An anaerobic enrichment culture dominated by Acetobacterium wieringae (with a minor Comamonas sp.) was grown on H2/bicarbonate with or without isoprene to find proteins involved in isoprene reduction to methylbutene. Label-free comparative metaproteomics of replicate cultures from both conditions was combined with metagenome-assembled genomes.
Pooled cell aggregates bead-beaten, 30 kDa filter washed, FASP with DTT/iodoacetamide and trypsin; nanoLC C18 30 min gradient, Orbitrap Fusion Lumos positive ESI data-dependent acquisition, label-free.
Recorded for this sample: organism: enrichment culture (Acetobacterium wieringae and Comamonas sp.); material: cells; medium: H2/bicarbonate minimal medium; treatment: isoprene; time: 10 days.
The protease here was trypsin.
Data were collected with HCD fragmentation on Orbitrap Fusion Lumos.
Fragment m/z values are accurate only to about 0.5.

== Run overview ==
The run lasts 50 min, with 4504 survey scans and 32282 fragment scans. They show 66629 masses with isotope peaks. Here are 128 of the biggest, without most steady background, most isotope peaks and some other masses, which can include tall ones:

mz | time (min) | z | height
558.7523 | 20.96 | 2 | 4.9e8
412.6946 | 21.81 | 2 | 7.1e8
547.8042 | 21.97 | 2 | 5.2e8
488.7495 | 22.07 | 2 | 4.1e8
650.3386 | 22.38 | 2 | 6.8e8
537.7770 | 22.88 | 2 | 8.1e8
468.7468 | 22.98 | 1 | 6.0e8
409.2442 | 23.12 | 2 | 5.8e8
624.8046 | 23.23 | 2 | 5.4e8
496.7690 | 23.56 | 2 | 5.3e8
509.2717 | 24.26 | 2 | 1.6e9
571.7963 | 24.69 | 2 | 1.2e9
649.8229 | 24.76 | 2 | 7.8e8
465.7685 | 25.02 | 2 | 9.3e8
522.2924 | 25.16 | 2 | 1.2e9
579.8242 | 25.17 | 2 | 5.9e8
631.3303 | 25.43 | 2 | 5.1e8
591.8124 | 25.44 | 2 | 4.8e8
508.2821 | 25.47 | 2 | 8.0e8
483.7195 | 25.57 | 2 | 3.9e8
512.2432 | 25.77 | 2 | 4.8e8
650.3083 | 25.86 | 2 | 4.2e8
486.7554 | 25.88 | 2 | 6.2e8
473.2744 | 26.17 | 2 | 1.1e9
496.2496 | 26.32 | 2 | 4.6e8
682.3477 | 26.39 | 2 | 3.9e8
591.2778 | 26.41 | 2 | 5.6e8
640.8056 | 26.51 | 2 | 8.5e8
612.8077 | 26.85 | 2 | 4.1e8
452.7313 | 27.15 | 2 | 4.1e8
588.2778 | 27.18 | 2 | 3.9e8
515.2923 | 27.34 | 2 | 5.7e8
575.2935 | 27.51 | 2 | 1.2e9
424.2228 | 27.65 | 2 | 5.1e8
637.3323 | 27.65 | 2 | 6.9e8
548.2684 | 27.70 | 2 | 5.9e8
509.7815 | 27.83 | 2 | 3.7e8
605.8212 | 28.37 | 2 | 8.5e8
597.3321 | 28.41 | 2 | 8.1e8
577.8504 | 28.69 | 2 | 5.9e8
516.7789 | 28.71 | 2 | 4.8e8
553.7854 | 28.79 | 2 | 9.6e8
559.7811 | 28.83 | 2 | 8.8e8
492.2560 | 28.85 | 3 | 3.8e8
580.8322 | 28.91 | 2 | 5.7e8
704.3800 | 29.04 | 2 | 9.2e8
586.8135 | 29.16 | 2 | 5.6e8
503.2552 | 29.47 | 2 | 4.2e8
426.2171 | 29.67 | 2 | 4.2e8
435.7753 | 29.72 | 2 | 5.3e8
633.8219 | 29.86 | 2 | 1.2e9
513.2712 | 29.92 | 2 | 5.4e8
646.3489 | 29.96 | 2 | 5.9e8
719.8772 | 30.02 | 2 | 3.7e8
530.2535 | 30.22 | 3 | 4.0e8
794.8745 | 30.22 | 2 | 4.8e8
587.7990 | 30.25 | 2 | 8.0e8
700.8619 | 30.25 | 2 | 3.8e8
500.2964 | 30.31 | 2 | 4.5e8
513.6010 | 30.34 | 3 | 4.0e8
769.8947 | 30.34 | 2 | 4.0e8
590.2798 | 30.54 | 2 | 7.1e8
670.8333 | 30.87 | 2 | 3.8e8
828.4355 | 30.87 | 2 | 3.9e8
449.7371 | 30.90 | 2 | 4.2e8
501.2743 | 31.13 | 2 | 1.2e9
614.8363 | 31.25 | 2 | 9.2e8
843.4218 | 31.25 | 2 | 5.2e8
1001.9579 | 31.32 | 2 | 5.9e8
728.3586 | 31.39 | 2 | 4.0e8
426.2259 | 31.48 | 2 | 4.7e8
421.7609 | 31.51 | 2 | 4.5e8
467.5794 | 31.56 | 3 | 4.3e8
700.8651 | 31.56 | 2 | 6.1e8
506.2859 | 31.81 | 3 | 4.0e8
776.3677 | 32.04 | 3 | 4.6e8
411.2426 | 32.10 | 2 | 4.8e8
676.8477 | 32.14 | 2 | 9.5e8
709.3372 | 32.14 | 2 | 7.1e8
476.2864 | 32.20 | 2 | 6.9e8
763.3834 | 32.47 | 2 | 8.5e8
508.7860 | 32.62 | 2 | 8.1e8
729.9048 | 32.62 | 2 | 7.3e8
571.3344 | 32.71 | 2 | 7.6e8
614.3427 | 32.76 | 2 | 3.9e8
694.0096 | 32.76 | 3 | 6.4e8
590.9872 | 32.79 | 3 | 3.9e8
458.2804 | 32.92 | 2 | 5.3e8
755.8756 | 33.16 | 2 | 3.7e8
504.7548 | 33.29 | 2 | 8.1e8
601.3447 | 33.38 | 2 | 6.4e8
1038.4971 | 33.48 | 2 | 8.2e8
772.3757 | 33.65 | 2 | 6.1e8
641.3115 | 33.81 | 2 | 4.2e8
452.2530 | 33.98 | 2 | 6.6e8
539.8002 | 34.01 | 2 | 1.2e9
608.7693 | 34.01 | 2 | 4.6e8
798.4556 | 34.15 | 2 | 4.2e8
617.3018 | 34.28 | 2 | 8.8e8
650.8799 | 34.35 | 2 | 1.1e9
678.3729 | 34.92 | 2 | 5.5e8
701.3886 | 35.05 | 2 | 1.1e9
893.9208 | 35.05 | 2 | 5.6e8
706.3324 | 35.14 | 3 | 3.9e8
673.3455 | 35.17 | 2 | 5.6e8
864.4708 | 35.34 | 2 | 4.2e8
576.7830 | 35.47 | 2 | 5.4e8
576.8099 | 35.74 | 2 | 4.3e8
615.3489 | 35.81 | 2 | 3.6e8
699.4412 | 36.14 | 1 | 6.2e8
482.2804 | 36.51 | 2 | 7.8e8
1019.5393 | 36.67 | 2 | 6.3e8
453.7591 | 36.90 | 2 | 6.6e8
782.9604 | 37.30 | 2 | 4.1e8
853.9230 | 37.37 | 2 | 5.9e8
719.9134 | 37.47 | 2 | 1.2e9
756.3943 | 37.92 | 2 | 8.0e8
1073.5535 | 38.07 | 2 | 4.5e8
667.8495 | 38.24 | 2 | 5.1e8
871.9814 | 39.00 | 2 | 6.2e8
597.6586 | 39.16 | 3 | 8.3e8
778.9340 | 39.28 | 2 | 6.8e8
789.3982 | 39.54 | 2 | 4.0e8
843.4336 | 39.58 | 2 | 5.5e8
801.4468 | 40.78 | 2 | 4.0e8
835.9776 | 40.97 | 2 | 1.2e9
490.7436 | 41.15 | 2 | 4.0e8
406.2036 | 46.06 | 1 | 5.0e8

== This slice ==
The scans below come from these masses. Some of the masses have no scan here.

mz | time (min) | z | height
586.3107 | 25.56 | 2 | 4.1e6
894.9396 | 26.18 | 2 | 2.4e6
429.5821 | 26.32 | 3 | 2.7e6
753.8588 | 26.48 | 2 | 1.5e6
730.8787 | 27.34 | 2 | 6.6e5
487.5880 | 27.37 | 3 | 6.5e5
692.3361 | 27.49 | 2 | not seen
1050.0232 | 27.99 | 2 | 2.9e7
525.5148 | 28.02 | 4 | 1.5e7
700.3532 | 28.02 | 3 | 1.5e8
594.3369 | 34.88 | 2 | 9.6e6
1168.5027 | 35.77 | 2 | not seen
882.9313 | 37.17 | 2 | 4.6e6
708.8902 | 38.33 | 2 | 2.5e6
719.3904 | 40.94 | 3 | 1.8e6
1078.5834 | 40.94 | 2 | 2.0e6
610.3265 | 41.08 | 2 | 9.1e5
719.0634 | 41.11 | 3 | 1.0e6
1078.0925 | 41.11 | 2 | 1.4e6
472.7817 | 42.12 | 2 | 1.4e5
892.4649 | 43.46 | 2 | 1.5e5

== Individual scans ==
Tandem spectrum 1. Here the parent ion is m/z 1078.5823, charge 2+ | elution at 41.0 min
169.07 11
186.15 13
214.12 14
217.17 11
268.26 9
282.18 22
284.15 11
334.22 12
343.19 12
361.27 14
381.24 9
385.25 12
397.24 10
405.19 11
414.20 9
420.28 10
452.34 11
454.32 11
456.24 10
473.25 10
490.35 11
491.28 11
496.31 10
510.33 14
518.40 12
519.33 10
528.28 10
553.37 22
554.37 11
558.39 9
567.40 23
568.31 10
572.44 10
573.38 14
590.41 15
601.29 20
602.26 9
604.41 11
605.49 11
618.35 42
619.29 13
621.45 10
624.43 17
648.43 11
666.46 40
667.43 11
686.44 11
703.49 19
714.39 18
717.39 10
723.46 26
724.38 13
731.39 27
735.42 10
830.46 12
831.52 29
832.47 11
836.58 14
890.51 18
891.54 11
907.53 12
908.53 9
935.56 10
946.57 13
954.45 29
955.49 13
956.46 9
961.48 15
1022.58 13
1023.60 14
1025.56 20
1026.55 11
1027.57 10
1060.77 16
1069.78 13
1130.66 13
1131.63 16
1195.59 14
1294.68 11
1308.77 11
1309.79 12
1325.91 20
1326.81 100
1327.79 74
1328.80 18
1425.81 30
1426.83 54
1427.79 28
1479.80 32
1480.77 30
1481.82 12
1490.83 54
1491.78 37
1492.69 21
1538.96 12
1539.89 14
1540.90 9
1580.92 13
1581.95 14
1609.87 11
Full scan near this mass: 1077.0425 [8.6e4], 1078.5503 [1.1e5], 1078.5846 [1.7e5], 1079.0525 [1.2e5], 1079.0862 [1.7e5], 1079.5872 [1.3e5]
Matches:
#1 NVFEGAIVPVAIDGAVIAN[Deamidated]GTK	good, 95%
Ion assignments: 1326.81 -> y14; 1327.79 -> y14 iso1; 618.35 -> b6; 1425.81 -> y15; 831.52 -> y9; 731.39 -> b7; 1325.91 -> b13; 601.29 -> b6-NH3; 703.49 -> y7; 714.39 -> b7-NH3; 590.41 -> a6; 1539.89 -> y16 iso1; 214.12 -> b2; 361.27 -> b3; 619.29 -> b6 iso1; 186.15 -> a2; 1130.66 -> y12; 1069.78 -> prec-H2O++; 946.57 -> y10; 1309.79 -> y14-NH3; 830.46 -> b8; 1538.96 -> y16; 343.19 -> b3-H2O; 604.41 -> y6; 490.35 -> b4; 1308.77 -> b13-NH3 or y14-H2O; 491.28 -> y5; 686.44 -> y7-NH3; 832.47 -> y9 iso1; 1609.87 -> y17; 473.25 -> b4-NH3 or y5-H2O; 420.28 -> y4; 602.26 -> b6-NH3 iso1

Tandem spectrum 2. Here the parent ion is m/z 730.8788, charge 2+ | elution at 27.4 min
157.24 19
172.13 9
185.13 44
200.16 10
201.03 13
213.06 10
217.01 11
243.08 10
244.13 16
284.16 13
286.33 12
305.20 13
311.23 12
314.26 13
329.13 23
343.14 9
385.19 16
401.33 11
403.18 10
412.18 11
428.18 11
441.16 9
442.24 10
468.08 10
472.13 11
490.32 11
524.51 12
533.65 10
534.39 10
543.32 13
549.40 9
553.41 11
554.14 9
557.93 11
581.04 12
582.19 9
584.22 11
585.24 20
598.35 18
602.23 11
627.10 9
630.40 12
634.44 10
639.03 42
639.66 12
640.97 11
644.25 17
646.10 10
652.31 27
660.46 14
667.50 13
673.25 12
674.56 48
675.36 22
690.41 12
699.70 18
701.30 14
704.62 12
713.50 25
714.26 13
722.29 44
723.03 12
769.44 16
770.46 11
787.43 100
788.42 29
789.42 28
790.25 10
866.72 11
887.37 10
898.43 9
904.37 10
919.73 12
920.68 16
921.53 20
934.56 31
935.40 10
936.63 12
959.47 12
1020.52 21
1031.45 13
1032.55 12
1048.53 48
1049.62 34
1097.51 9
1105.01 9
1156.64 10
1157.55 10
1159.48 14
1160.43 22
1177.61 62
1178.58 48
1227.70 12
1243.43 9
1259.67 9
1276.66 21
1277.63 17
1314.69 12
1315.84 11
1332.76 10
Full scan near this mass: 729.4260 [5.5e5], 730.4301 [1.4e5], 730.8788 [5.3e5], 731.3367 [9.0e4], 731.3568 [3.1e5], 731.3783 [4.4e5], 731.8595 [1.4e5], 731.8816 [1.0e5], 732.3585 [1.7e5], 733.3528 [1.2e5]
Matches:
#1 LAVENFPNRDASK	firm, 99%
Ion assignments: 787.43 -> y7; 1177.61 -> y10; 1178.58 -> y10 iso1; 1048.53 -> y9; 674.56 -> y12++; 722.29 -> prec-H2O++; 185.13 -> b2; 639.03 -> y11++; 1049.62 -> y9 iso1; 934.56 -> y8; 788.42 -> y7 iso1; 1276.66 -> y11; 157.24 -> a2; 1277.63 -> y11 iso1; 769.44 -> y7-H2O; 284.16 -> b3; 305.20 -> y3; 690.41 -> y6; 1314.69 -> b12; 1227.70 -> b11; 1315.84 -> b12 iso1; 403.18 -> y4-NH3; 1156.64 -> b10; 935.40 -> y8 iso1; 1259.67 -> y11-NH3

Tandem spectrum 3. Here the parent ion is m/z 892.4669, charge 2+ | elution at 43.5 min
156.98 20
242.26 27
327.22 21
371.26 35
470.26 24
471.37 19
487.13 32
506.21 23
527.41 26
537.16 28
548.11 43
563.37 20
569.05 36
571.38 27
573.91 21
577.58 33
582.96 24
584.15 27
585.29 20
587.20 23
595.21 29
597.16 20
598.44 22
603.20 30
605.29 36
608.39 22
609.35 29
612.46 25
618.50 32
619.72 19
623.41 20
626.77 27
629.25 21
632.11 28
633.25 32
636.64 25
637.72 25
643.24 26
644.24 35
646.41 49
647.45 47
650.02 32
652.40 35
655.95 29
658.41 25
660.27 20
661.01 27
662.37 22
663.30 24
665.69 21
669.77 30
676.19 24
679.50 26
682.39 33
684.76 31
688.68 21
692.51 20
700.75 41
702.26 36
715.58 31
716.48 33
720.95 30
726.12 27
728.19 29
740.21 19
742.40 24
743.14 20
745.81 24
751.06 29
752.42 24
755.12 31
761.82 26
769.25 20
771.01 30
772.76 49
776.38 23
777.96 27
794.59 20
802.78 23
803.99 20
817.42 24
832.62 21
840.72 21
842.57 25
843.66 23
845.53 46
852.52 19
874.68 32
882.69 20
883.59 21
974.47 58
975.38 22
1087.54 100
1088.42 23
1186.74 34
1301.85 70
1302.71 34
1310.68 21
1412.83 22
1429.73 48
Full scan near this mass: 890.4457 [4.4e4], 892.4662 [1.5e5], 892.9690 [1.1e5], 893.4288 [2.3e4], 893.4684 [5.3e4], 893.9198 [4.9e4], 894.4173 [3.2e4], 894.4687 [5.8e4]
Matches:
#1 ALGLQDVLEEMDVPVR	firm, 99%
Ion assignments: 1087.54 -> y9; 1301.85 -> y11; 974.47 -> y8; 1429.73 -> y12; 845.53 -> y7; 371.26 -> y3; 1186.74 -> y10; 1302.71 -> y11 iso1; 716.48 -> y6; 715.58 -> y12++; 242.26 -> b3; 679.50 -> b7-H2O; 470.26 -> y4; 1088.42 -> y9 iso1; 598.44 -> b6; 975.38 -> y8 iso1; 883.59 -> prec-H2O++; 327.22 -> a4

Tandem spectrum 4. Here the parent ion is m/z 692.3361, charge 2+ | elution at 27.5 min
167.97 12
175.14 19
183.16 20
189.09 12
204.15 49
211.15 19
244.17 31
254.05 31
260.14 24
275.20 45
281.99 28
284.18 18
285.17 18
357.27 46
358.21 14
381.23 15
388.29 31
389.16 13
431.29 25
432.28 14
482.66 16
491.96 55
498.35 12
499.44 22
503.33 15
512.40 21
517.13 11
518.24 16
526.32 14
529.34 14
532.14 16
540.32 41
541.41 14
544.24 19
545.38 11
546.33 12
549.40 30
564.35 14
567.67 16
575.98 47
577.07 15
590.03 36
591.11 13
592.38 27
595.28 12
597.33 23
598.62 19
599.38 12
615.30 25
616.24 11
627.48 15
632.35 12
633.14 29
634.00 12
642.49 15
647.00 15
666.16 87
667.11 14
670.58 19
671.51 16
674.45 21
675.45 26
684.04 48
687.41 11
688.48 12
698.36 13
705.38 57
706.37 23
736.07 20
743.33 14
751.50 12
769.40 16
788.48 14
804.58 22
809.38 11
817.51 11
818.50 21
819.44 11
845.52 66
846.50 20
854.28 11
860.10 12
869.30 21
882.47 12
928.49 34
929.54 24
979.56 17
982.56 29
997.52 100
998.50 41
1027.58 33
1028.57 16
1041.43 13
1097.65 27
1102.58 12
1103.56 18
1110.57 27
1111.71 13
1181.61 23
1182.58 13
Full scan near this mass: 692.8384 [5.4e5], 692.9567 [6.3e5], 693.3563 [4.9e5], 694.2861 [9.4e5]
Matches:
#1 NEHYAQGQVPLQ	fair, 75%
Ion assignments: 357.27 -> y3; 928.49 -> b8; 1027.58 -> b9; 244.17 -> b2; 615.30 -> b5; 260.14 -> y2; 929.54 -> b8 iso1; 597.33 -> b5-H2O; 544.24 -> b4; 1028.57 -> b9 iso1; 769.40 -> y7; 381.23 -> b3; 358.21 -> y3 iso1; 526.32 -> b4-H2O; 743.33 -> b6; 616.24 -> b5 iso1

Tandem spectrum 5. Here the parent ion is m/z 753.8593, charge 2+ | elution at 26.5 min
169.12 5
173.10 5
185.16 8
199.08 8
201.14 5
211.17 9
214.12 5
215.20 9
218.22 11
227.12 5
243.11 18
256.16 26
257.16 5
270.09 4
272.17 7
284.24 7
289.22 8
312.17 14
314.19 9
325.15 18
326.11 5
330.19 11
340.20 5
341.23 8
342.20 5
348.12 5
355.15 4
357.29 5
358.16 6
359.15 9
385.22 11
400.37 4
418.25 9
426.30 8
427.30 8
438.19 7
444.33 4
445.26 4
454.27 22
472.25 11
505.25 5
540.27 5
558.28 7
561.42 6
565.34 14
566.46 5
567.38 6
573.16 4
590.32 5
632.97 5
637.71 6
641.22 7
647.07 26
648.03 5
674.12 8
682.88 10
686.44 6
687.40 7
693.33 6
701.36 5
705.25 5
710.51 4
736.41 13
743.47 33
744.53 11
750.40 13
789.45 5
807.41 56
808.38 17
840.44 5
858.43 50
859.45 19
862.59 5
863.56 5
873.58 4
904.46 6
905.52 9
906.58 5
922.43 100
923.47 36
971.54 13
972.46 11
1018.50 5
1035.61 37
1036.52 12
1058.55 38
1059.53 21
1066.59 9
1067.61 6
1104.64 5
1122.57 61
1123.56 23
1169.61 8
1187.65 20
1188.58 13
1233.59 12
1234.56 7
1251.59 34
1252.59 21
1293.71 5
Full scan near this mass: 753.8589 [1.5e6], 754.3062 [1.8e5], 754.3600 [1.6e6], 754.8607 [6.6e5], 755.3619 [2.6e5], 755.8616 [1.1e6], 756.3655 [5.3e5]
Matches:
#1 AAIESIDGGQM[Oxidation]EAAK	firm, 99%
Ion assignments: 922.43 -> y9; 1122.57 -> y11; 807.41 -> y8; 1035.61 -> y10; 923.47 -> y9 iso1; 1251.59 -> y12; 256.16 -> b3; 1123.56 -> y11 iso1; 454.27 -> b5-H2O; 1252.59 -> y12 iso1; 808.38 -> y8 iso1; 565.34 -> y5; 750.40 -> y7; 1036.52 -> y10 iso1; 1233.59 -> y12-H2O; 472.25 -> b5; 385.22 -> b4; 218.22 -> y2; 682.88 -> y13++; 418.25 -> y4; 289.22 -> y3; 272.17 -> y3-NH3; 904.46 -> y9-H2O; 567.38 -> b6-H2O; 693.33 -> y6; 1018.50 -> y10-NH3; 789.45 -> y8-H2O; 201.14 -> y2-NH3; 566.46 -> y5 iso1; 1104.64 -> y11-H2O; 357.29 -> a4; 444.33 -> a5

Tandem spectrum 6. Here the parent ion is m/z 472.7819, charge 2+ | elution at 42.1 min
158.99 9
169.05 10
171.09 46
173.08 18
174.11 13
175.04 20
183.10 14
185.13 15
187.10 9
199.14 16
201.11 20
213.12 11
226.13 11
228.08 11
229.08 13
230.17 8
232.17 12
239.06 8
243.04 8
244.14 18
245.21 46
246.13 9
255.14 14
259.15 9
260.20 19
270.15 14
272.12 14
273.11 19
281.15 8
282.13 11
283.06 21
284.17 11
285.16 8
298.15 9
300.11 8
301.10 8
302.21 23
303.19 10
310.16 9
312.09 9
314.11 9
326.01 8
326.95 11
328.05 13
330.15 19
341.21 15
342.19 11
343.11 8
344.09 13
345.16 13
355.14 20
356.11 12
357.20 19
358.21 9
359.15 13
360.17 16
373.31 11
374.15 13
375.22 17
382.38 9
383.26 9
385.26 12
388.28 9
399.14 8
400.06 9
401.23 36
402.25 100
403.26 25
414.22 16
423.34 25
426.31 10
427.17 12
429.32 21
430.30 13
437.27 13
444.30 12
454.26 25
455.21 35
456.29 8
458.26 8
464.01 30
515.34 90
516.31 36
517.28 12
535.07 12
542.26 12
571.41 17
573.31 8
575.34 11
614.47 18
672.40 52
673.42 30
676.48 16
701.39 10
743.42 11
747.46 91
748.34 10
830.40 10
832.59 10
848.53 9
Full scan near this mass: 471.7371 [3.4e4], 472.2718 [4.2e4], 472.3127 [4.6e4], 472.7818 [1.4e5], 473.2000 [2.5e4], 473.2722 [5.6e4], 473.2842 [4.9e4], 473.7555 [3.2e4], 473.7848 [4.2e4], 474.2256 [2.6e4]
Matches: unassigned

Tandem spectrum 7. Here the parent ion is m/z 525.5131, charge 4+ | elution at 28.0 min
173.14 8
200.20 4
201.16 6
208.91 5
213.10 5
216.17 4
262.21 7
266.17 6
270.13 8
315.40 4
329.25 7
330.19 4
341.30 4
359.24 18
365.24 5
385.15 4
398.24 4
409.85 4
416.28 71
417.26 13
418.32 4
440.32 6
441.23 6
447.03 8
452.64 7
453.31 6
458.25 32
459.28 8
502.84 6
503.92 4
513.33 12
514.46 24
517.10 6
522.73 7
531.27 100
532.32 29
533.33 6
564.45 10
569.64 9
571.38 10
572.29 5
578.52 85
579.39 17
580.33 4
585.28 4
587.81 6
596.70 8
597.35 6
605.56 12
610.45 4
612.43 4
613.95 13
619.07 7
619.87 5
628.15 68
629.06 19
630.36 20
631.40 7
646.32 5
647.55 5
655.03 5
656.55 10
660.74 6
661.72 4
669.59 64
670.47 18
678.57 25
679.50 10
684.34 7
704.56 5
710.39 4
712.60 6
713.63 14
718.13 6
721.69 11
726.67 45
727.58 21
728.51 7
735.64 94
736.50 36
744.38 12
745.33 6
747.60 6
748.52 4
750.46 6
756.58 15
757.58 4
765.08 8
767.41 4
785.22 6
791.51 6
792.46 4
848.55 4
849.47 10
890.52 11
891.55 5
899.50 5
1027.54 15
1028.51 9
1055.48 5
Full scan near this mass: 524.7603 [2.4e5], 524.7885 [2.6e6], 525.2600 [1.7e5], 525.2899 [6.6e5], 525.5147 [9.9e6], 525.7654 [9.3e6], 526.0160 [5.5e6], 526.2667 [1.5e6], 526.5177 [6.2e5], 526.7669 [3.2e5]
Matches:
#1 KAEELGYVHQVTNVDGPDK	firm, 99%
Ion assignments: 531.27 -> y5; 735.64 -> b13++; 578.52 -> b10++; 416.28 -> y4; 628.15 -> b11++; 669.59 -> b12-H2O++; 726.67 -> b13-H2O++; 458.25 -> b4; 532.32 -> y5 iso1; 678.57 -> b12++; 514.46 -> b9++; 630.36 -> y6; 359.24 -> y3; 1027.54 -> b9; 417.26 -> y4 iso1; 513.33 -> y5-H2O; 605.56 -> y11++; 744.38 -> y7; 890.52 -> b8; 571.38 -> b5; 1028.51 -> b9 iso1; 459.28 -> b4 iso1; 631.40 -> y6 iso1; 262.21 -> y2; 329.25 -> b3; 745.33 -> y7 iso1; 441.23 -> b4-NH3; 791.51 -> b7; 572.29 -> b5 iso1; 891.55 -> b8 iso1; 200.20 -> b2

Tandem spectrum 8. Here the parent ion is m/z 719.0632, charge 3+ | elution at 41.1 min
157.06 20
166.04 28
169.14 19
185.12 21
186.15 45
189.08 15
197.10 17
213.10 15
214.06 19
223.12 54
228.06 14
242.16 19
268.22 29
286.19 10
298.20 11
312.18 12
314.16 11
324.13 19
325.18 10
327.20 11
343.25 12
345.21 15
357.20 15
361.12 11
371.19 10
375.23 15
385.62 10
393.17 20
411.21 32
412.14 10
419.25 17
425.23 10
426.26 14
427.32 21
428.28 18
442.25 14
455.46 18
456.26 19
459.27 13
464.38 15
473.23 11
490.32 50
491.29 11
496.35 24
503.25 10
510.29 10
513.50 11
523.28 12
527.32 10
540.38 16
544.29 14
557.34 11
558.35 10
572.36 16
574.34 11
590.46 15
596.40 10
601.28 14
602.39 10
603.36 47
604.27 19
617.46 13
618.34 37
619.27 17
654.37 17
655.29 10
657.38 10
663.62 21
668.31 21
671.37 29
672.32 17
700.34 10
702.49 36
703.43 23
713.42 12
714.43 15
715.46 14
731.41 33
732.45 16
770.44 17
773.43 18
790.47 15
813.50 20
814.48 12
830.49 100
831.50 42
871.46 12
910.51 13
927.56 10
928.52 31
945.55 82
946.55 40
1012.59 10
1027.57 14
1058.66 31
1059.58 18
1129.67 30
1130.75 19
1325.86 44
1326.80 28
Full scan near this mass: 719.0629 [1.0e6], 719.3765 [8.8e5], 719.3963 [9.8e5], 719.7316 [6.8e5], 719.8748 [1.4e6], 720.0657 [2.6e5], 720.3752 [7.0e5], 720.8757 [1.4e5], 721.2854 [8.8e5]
Matches:
#1 NVFEGAIVPVAIDGAVIANGTK	firm, 99%
Ion assignments: 830.49 -> y9 or b8; 945.55 -> y10; 490.32 -> y5 or b4; 603.36 -> y6; 186.15 -> a2; 1325.86 -> y14 or b13; 946.55 -> y10 iso1; 618.34 -> b6; 702.49 -> y7; 731.41 -> b7; 1058.66 -> y11; 928.52 -> y10-NH3; 1129.67 -> y12; 663.62 -> y14++ or b13++; 813.50 -> b8-NH3 or y9-NH3; 604.27 -> y6 iso1; 1130.75 -> y12 iso1; 773.43 -> y8; 1059.58 -> y11 iso1; 197.10 -> b2-NH3; 654.37 -> b13-H2O++ or y14-H2O++; 619.27 -> b6 iso1; 419.25 -> y4; 732.45 -> b7 iso1; 714.43 -> b7-NH3; 601.28 -> b6-NH3; 910.51 -> b9-NH3; 343.25 -> b3-H2O; 927.56 -> b9

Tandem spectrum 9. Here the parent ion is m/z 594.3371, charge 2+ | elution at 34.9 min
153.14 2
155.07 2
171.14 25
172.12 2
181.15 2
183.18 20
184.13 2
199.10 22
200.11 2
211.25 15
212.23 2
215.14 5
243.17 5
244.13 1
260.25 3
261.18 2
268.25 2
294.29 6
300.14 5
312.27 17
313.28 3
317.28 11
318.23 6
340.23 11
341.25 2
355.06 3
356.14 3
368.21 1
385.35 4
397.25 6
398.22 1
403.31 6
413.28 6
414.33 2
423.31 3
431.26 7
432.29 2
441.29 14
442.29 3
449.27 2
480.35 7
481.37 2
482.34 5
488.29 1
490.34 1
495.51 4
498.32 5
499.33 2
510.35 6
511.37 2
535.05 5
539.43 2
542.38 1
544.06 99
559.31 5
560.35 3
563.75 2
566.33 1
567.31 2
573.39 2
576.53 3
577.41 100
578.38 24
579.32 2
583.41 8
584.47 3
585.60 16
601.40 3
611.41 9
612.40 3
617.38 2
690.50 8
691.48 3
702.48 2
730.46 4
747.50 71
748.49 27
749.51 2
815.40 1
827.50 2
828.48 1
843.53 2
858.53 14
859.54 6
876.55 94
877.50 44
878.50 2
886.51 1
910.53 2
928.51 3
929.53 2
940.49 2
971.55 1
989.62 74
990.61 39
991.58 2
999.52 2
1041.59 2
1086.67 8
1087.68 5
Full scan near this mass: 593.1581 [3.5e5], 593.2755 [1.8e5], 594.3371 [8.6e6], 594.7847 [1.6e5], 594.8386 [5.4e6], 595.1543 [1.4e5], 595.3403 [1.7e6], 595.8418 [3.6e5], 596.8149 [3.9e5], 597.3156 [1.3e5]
Matches:
#1 TPLEGIPYGLK	firm, 99%
Ion assignments: 577.41 -> y5; 544.06 -> y10++; 876.55 -> y8; 989.62 -> y9; 747.50 -> y7; 877.50 -> y8 iso1; 990.61 -> y9 iso1; 748.49 -> y7 iso1; 171.14 -> a2; 578.38 -> y5 iso1; 199.10 -> b2; 312.27 -> b3; 585.60 -> prec-H2O++; 441.29 -> b4; 858.53 -> y8-H2O; 317.28 -> y3; 611.41 -> b6; 1086.67 -> y10; 583.41 -> a6; 294.29 -> b3-H2O; 413.28 -> a4; 498.32 -> b5; 1087.68 -> y10 iso1; 730.46 -> y7-NH3; 442.29 -> b4 iso1; 928.51 -> b9; 260.25 -> y2; 612.40 -> b6 iso1; 423.31 -> b4-H2O; 843.53 -> a8; 929.53 -> b9 iso1; 181.15 -> b2-H2O; 499.33 -> b5 iso1; 1041.59 -> b10

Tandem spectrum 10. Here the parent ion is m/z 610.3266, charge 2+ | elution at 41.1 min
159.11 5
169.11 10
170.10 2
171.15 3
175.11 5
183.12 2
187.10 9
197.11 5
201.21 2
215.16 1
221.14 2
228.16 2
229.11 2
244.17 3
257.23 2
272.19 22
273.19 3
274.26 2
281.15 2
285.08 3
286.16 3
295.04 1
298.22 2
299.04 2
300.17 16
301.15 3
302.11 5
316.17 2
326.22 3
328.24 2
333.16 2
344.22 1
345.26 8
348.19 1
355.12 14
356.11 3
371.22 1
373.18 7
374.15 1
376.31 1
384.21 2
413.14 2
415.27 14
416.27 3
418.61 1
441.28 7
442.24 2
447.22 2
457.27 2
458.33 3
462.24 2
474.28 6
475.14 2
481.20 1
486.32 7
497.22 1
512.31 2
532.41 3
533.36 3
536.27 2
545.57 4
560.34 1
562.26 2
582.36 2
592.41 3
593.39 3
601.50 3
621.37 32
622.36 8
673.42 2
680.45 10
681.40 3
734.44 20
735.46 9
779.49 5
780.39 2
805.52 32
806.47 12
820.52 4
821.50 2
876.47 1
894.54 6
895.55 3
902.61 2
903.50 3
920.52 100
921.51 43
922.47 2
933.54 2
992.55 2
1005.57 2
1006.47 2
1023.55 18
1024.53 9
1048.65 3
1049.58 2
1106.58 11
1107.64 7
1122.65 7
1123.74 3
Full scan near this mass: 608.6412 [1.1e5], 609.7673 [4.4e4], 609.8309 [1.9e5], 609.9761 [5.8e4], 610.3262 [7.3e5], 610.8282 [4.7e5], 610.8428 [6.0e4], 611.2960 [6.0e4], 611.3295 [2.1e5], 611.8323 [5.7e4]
Matches:
#1 LWDAIFEAVR	firm, 99%
Ion assignments: 920.52 -> y8; 921.51 -> y8 iso1; 805.52 -> y7; 621.37 -> y5; 272.19 -> a2; 734.44 -> y6; 300.17 -> b2; 415.27 -> b3; 806.47 -> y7 iso1; 1106.58 -> y9; 735.46 -> y6 iso1; 345.26 -> y3; 622.36 -> y5 iso1; 1107.64 -> y9 iso1; 486.32 -> b4; 474.28 -> y4; 159.11 -> W immonium; 175.11 -> y1; 458.33 -> a4; 416.27 -> b3 iso1; 903.50 -> y8-NH3; 601.50 -> prec-H2O++; 328.24 -> y3-NH3; 475.14 -> y4 iso1

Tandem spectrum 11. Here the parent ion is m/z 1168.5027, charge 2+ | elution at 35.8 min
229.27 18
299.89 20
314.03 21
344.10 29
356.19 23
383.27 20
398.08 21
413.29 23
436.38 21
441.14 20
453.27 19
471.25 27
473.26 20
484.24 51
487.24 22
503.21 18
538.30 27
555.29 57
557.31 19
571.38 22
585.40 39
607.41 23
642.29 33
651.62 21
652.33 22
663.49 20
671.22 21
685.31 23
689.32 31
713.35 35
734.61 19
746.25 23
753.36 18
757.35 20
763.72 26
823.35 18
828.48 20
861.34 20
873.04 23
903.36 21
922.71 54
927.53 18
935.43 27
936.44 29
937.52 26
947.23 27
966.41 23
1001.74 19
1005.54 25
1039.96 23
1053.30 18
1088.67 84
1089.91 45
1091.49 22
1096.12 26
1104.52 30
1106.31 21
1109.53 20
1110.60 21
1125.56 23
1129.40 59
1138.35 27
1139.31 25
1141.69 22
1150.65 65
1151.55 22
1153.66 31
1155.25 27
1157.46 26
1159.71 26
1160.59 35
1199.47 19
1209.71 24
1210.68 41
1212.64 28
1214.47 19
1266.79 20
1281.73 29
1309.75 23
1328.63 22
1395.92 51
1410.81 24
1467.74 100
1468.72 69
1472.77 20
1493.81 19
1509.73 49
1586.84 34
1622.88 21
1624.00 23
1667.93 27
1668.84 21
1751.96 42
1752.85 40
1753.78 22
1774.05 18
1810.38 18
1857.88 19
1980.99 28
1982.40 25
Matches: unknown

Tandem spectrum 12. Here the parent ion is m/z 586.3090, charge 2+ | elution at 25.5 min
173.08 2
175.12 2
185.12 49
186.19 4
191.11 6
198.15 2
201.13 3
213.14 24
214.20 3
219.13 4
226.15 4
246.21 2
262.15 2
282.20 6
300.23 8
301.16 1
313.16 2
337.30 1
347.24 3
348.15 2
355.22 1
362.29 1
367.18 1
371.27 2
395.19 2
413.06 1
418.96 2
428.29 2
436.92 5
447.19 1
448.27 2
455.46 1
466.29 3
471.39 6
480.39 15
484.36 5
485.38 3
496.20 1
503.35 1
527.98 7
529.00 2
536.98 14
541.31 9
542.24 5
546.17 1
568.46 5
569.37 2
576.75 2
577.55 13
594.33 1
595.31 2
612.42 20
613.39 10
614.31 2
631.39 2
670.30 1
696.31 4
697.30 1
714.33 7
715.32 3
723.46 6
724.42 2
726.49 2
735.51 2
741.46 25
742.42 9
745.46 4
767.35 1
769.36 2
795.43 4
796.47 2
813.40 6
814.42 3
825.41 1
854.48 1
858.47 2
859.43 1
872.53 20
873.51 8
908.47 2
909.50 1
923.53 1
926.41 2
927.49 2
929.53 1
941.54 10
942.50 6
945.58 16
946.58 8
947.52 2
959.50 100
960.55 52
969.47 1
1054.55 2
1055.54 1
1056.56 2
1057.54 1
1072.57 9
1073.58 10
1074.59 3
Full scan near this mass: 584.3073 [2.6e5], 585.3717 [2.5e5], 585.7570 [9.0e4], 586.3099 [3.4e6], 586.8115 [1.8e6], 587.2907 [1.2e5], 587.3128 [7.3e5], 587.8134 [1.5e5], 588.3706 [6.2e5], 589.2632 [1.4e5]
Matches:
#1 VLSMEAGHTVK	firm, 99%
Ion assignments: 959.50 -> y9; 960.55 -> y9 iso1; 185.12 -> a2; 741.46 -> y7; 213.14 -> b2; 612.42 -> y6; 872.53 -> y8; 480.39 -> y9++; 536.98 -> y10++; 577.55 -> prec-H2O++; 941.54 -> y9-H2O; 541.31 -> y5; 1072.57 -> y10; 742.42 -> y7 iso1; 300.23 -> b3; 873.51 -> y8 iso1; 723.46 -> y7-H2O; 282.20 -> b3-H2O; 436.92 -> y8++; 484.36 -> y4; 347.24 -> y3; 466.29 -> y4-H2O; 371.27 -> y7++; 246.21 -> y2; 595.31 -> y6-NH3; 926.41 -> b9

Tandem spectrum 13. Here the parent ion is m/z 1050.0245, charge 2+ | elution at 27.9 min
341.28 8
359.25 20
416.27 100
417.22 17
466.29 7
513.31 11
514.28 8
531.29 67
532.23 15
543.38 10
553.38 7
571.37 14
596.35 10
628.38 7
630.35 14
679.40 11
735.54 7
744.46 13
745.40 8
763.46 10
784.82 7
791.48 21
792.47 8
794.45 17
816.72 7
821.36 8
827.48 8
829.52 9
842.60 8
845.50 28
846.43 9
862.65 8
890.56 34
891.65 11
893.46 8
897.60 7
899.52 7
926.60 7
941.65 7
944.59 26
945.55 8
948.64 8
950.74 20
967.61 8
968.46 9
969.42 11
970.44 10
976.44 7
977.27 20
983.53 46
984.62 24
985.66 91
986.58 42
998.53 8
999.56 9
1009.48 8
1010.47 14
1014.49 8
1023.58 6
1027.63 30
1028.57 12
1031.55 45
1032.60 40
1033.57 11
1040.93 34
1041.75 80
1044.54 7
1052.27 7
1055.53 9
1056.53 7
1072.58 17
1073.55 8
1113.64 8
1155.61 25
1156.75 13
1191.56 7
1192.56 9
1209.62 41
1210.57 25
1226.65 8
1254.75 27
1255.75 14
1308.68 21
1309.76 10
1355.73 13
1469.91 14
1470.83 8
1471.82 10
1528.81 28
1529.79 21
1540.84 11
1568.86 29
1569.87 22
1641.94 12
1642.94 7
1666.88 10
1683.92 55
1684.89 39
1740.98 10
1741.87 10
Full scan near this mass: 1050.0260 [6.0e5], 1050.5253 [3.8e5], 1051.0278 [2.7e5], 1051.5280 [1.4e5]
The same neutral mass as scan 7, in a different charge state and at about the same time. Recurring here: scan 7's b8, b9, b13++, y3, y4, y5, y6 and y7.
Matches:
#1 KAEELGYVHQVTNVDGPDK	firm, 99%
Ion assignments: 416.27 -> y4; 531.29 -> y5; 1683.92 -> b15; 1209.62 -> y11; 1684.89 -> b15 iso1; 890.56 -> b8; 1040.93 -> prec-H2O++; 1027.63 -> b9; 1568.86 -> b14; 845.50 -> y8; 1528.81 -> y14; 1254.75 -> b11; 944.59 -> y9; 1210.57 -> y11 iso1; 1155.61 -> b10; 1569.87 -> b14 iso1; 1529.79 -> y14 iso1; 1308.68 -> y12; 791.48 -> b7; 359.25 -> y3; 950.74 -> y17++; 977.27 -> b18++ or y18-H2O++; 417.22 -> y4 iso1; 1072.58 -> y10; 532.23 -> y5 iso1; 1469.91 -> b13; 571.37 -> b5; 1255.75 -> b11 iso1; 1010.47 -> b9-NH3; 630.35 -> y6; 1156.75 -> b10 iso1; 1355.73 -> b12; 744.46 -> y7; 1028.57 -> b9 iso1; 1641.94 -> y15; 1540.84 -> a14; 891.65 -> b8 iso1; 513.31 -> y5-H2O; 1309.76 -> y12 iso1; 1741.87 -> b16 iso1; 1666.88 -> b15-NH3; 543.38 -> a5; 763.46 -> a7; 1471.82 -> y13; 1740.98 -> b16; 999.56 -> a9; 846.43 -> y8 iso1; 1055.53 -> y10-NH3; 1009.48 -> b9-H2O; 1470.83 -> b13 iso1; 827.48 -> y8-H2O; 1073.55 -> y10 iso1; 1226.65 -> a11; 842.60 -> b15++; 341.28 -> y3-H2O; 792.47 -> b7 iso1; 945.55 -> y9 iso1; 821.36 -> y15++; 926.60 -> y9-H2O; 735.54 -> b13++; 941.65 -> y17-H2O++; 1056.53 -> y10-NH3 iso1; 628.38 -> b6; 1191.56 -> y11-H2O; 1642.94 -> y15 iso1; 553.38 -> b5-H2O

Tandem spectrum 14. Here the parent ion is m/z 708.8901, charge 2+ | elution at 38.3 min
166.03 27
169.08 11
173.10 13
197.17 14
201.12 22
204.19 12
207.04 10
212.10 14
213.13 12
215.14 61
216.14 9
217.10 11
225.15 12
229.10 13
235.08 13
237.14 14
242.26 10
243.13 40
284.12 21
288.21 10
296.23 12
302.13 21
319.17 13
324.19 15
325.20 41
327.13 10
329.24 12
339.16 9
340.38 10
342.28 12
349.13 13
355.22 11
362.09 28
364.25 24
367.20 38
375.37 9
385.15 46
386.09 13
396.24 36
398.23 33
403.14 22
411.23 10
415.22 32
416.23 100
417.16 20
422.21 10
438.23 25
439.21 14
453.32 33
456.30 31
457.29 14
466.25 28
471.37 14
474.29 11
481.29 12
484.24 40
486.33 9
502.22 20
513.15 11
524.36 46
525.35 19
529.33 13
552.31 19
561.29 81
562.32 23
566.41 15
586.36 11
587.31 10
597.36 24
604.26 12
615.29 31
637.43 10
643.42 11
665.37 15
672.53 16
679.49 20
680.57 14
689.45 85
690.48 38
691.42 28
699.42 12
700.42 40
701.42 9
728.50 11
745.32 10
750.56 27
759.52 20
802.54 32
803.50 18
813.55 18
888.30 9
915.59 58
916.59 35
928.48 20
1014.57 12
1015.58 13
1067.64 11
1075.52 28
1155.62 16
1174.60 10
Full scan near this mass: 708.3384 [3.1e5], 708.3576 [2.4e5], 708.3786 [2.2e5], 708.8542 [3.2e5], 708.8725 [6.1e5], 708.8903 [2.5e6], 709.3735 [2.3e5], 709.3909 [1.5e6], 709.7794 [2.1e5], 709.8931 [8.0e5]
Matches:
#1 EGDTVLIKPNLAF	firm, 99%
Ion assignments: 689.45 -> y6; 561.29 -> y5; 915.59 -> y8; 385.15 -> b4-H2O; 484.24 -> b5-H2O; 690.48 -> y6 iso1; 916.59 -> y8 iso1; 802.54 -> y7; 615.29 -> b6; 166.03 -> y1; 562.32 -> y5 iso1; 403.14 -> b4; 284.12 -> b3-H2O; 302.13 -> b3; 502.22 -> b5; 803.50 -> y7 iso1; 237.14 -> y2; 386.09 -> b4-H2O iso1; 1014.57 -> y9; 728.50 -> b7; 474.29 -> a5; 169.08 -> b2-H2O; 1067.64 -> b10

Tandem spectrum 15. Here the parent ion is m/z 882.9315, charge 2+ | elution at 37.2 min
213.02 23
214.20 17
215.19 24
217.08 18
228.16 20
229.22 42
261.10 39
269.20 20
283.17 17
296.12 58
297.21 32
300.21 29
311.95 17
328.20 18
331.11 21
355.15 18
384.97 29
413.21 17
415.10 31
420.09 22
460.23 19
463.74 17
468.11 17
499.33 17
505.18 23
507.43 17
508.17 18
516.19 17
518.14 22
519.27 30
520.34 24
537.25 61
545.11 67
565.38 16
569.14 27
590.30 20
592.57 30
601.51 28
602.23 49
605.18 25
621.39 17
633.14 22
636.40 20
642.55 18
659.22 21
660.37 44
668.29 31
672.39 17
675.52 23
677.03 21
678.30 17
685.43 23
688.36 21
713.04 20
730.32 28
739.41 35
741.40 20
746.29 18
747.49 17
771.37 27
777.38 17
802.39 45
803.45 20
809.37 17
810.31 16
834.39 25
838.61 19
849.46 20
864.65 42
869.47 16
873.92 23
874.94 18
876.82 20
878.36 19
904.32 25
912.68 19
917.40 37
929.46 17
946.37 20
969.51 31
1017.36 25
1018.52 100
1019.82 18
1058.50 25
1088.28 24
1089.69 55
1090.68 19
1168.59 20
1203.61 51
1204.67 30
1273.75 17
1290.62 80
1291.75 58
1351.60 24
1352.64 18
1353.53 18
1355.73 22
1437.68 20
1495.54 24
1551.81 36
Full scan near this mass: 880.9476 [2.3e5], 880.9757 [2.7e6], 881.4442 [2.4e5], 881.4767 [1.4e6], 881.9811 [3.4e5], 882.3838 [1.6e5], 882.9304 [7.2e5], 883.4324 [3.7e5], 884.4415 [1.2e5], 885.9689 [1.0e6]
Matches:
#1 AAAGGFSNATDAADWLVK	firm, 99%
Ion assignments: 1018.52 -> y9; 1290.62 -> y12; 545.11 -> y4 or y10++; 1291.75 -> y12 iso1; 1089.69 -> y10; 1203.61 -> y11; 602.23 -> y11++; 802.39 -> y7; 660.37 -> y5; 917.40 -> y8; 1551.81 -> y15; 1204.67 -> y11 iso1; 300.21 -> a5; 730.32 -> b9-NH3; 1017.36 -> b12-NH3; 873.92 -> prec-H2O++; 659.22 -> b8-NH3; 228.16 -> y2-H2O; 803.45 -> y7 iso1; 946.37 -> b11-NH3; 1437.68 -> y13; 1090.68 -> y10 iso1; 328.20 -> b5

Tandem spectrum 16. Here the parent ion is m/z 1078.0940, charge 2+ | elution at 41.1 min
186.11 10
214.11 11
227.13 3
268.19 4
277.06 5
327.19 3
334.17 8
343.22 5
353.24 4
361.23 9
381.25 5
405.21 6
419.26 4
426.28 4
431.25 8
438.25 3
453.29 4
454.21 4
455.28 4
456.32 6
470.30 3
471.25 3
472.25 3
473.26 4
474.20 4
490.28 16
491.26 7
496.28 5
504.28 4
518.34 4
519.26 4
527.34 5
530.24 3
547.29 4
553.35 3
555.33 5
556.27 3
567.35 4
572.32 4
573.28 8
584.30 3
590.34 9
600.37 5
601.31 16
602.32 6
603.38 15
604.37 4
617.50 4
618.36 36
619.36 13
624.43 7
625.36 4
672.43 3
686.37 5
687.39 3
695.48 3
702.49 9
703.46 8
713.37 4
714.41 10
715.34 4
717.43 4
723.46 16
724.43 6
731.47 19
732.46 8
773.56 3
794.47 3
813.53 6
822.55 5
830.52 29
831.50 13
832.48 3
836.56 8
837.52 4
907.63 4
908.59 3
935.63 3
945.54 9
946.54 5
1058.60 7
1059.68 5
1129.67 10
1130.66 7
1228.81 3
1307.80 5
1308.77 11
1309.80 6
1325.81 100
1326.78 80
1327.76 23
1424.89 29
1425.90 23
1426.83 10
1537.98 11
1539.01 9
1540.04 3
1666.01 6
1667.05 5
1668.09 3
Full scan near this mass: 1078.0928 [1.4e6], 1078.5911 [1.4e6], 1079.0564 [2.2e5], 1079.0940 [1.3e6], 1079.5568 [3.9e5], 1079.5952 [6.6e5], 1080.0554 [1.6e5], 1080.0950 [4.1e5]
The same neutral mass as scan 8, in a different charge state and at about the same time. Shared peaks include scan 8's b7, y4, y6, y7, y8, y10, y11 and y12.
Matches:
#1 NVFEGAIVPVAIDGAVIANGTK	firm, 99%
Ion assignments: 1325.81 -> y14; 1326.78 -> y14 iso1; 618.36 -> b6; 830.52 -> b8 or y9; 1424.89 -> y15; 1425.90 -> y15 iso1; 731.47 -> b7; 601.31 -> b6-NH3; 490.28 -> y5 or b4; 603.38 -> y6; 619.36 -> b6 iso1; 214.11 -> b2; 1537.98 -> y16; 1308.77 -> b13-NH3 or y14-NH3; 714.41 -> b7-NH3; 1129.67 -> y12; 186.11 -> a2; 702.49 -> y7; 945.54 -> y10; 1539.01 -> y16 iso1; 361.23 -> b3; 590.34 -> a6; 732.46 -> b7 iso1; 1058.60 -> y11; 1130.66 -> y12 iso1; 602.32 -> b6-NH3 iso1; 600.37 -> b6-H2O; 946.54 -> y10 iso1; 1059.68 -> y11 iso1; 343.22 -> b3-H2O; 715.34 -> b7-NH3 iso1; 604.37 -> y6 iso1; 519.26 -> a5; 547.29 -> b5; 713.37 -> b7-H2O; 419.26 -> y4; 773.56 -> y8; 530.24 -> b5-NH3; 1228.81 -> y13

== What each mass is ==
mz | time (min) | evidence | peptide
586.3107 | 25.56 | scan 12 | VLSMEAGHTVK
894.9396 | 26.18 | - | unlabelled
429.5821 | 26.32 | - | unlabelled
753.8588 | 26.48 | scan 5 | AAIESIDGGQM[Oxidation]EAAK
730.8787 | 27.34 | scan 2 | LAVENFPNRDASK
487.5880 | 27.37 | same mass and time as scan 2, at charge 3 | LAVENFPNRDASK
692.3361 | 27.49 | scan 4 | NEHYAQGQVPLQ (uncertain)
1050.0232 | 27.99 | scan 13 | KAEELGYVHQVTNVDGPDK
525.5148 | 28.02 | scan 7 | KAEELGYVHQVTNVDGPDK
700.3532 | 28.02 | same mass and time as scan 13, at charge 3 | KAEELGYVHQVTNVDGPDK
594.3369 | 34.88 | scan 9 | TPLEGIPYGLK
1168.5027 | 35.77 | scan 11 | unlabelled
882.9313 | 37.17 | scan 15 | AAAGGFSNATDAADWLVK
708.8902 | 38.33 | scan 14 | EGDTVLIKPNLAF
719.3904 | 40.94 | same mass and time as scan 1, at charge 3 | NVFEGAIVPVAIDGAVIAN[Deamidated]GTK
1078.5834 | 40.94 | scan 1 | NVFEGAIVPVAIDGAVIAN[Deamidated]GTK
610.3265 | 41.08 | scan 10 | LWDAIFEAVR
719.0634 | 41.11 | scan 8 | NVFEGAIVPVAIDGAVIANGTK
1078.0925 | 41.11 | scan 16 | NVFEGAIVPVAIDGAVIANGTK
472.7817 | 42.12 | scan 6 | unlabelled
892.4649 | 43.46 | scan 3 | ALGLQDVLEEMDVPVR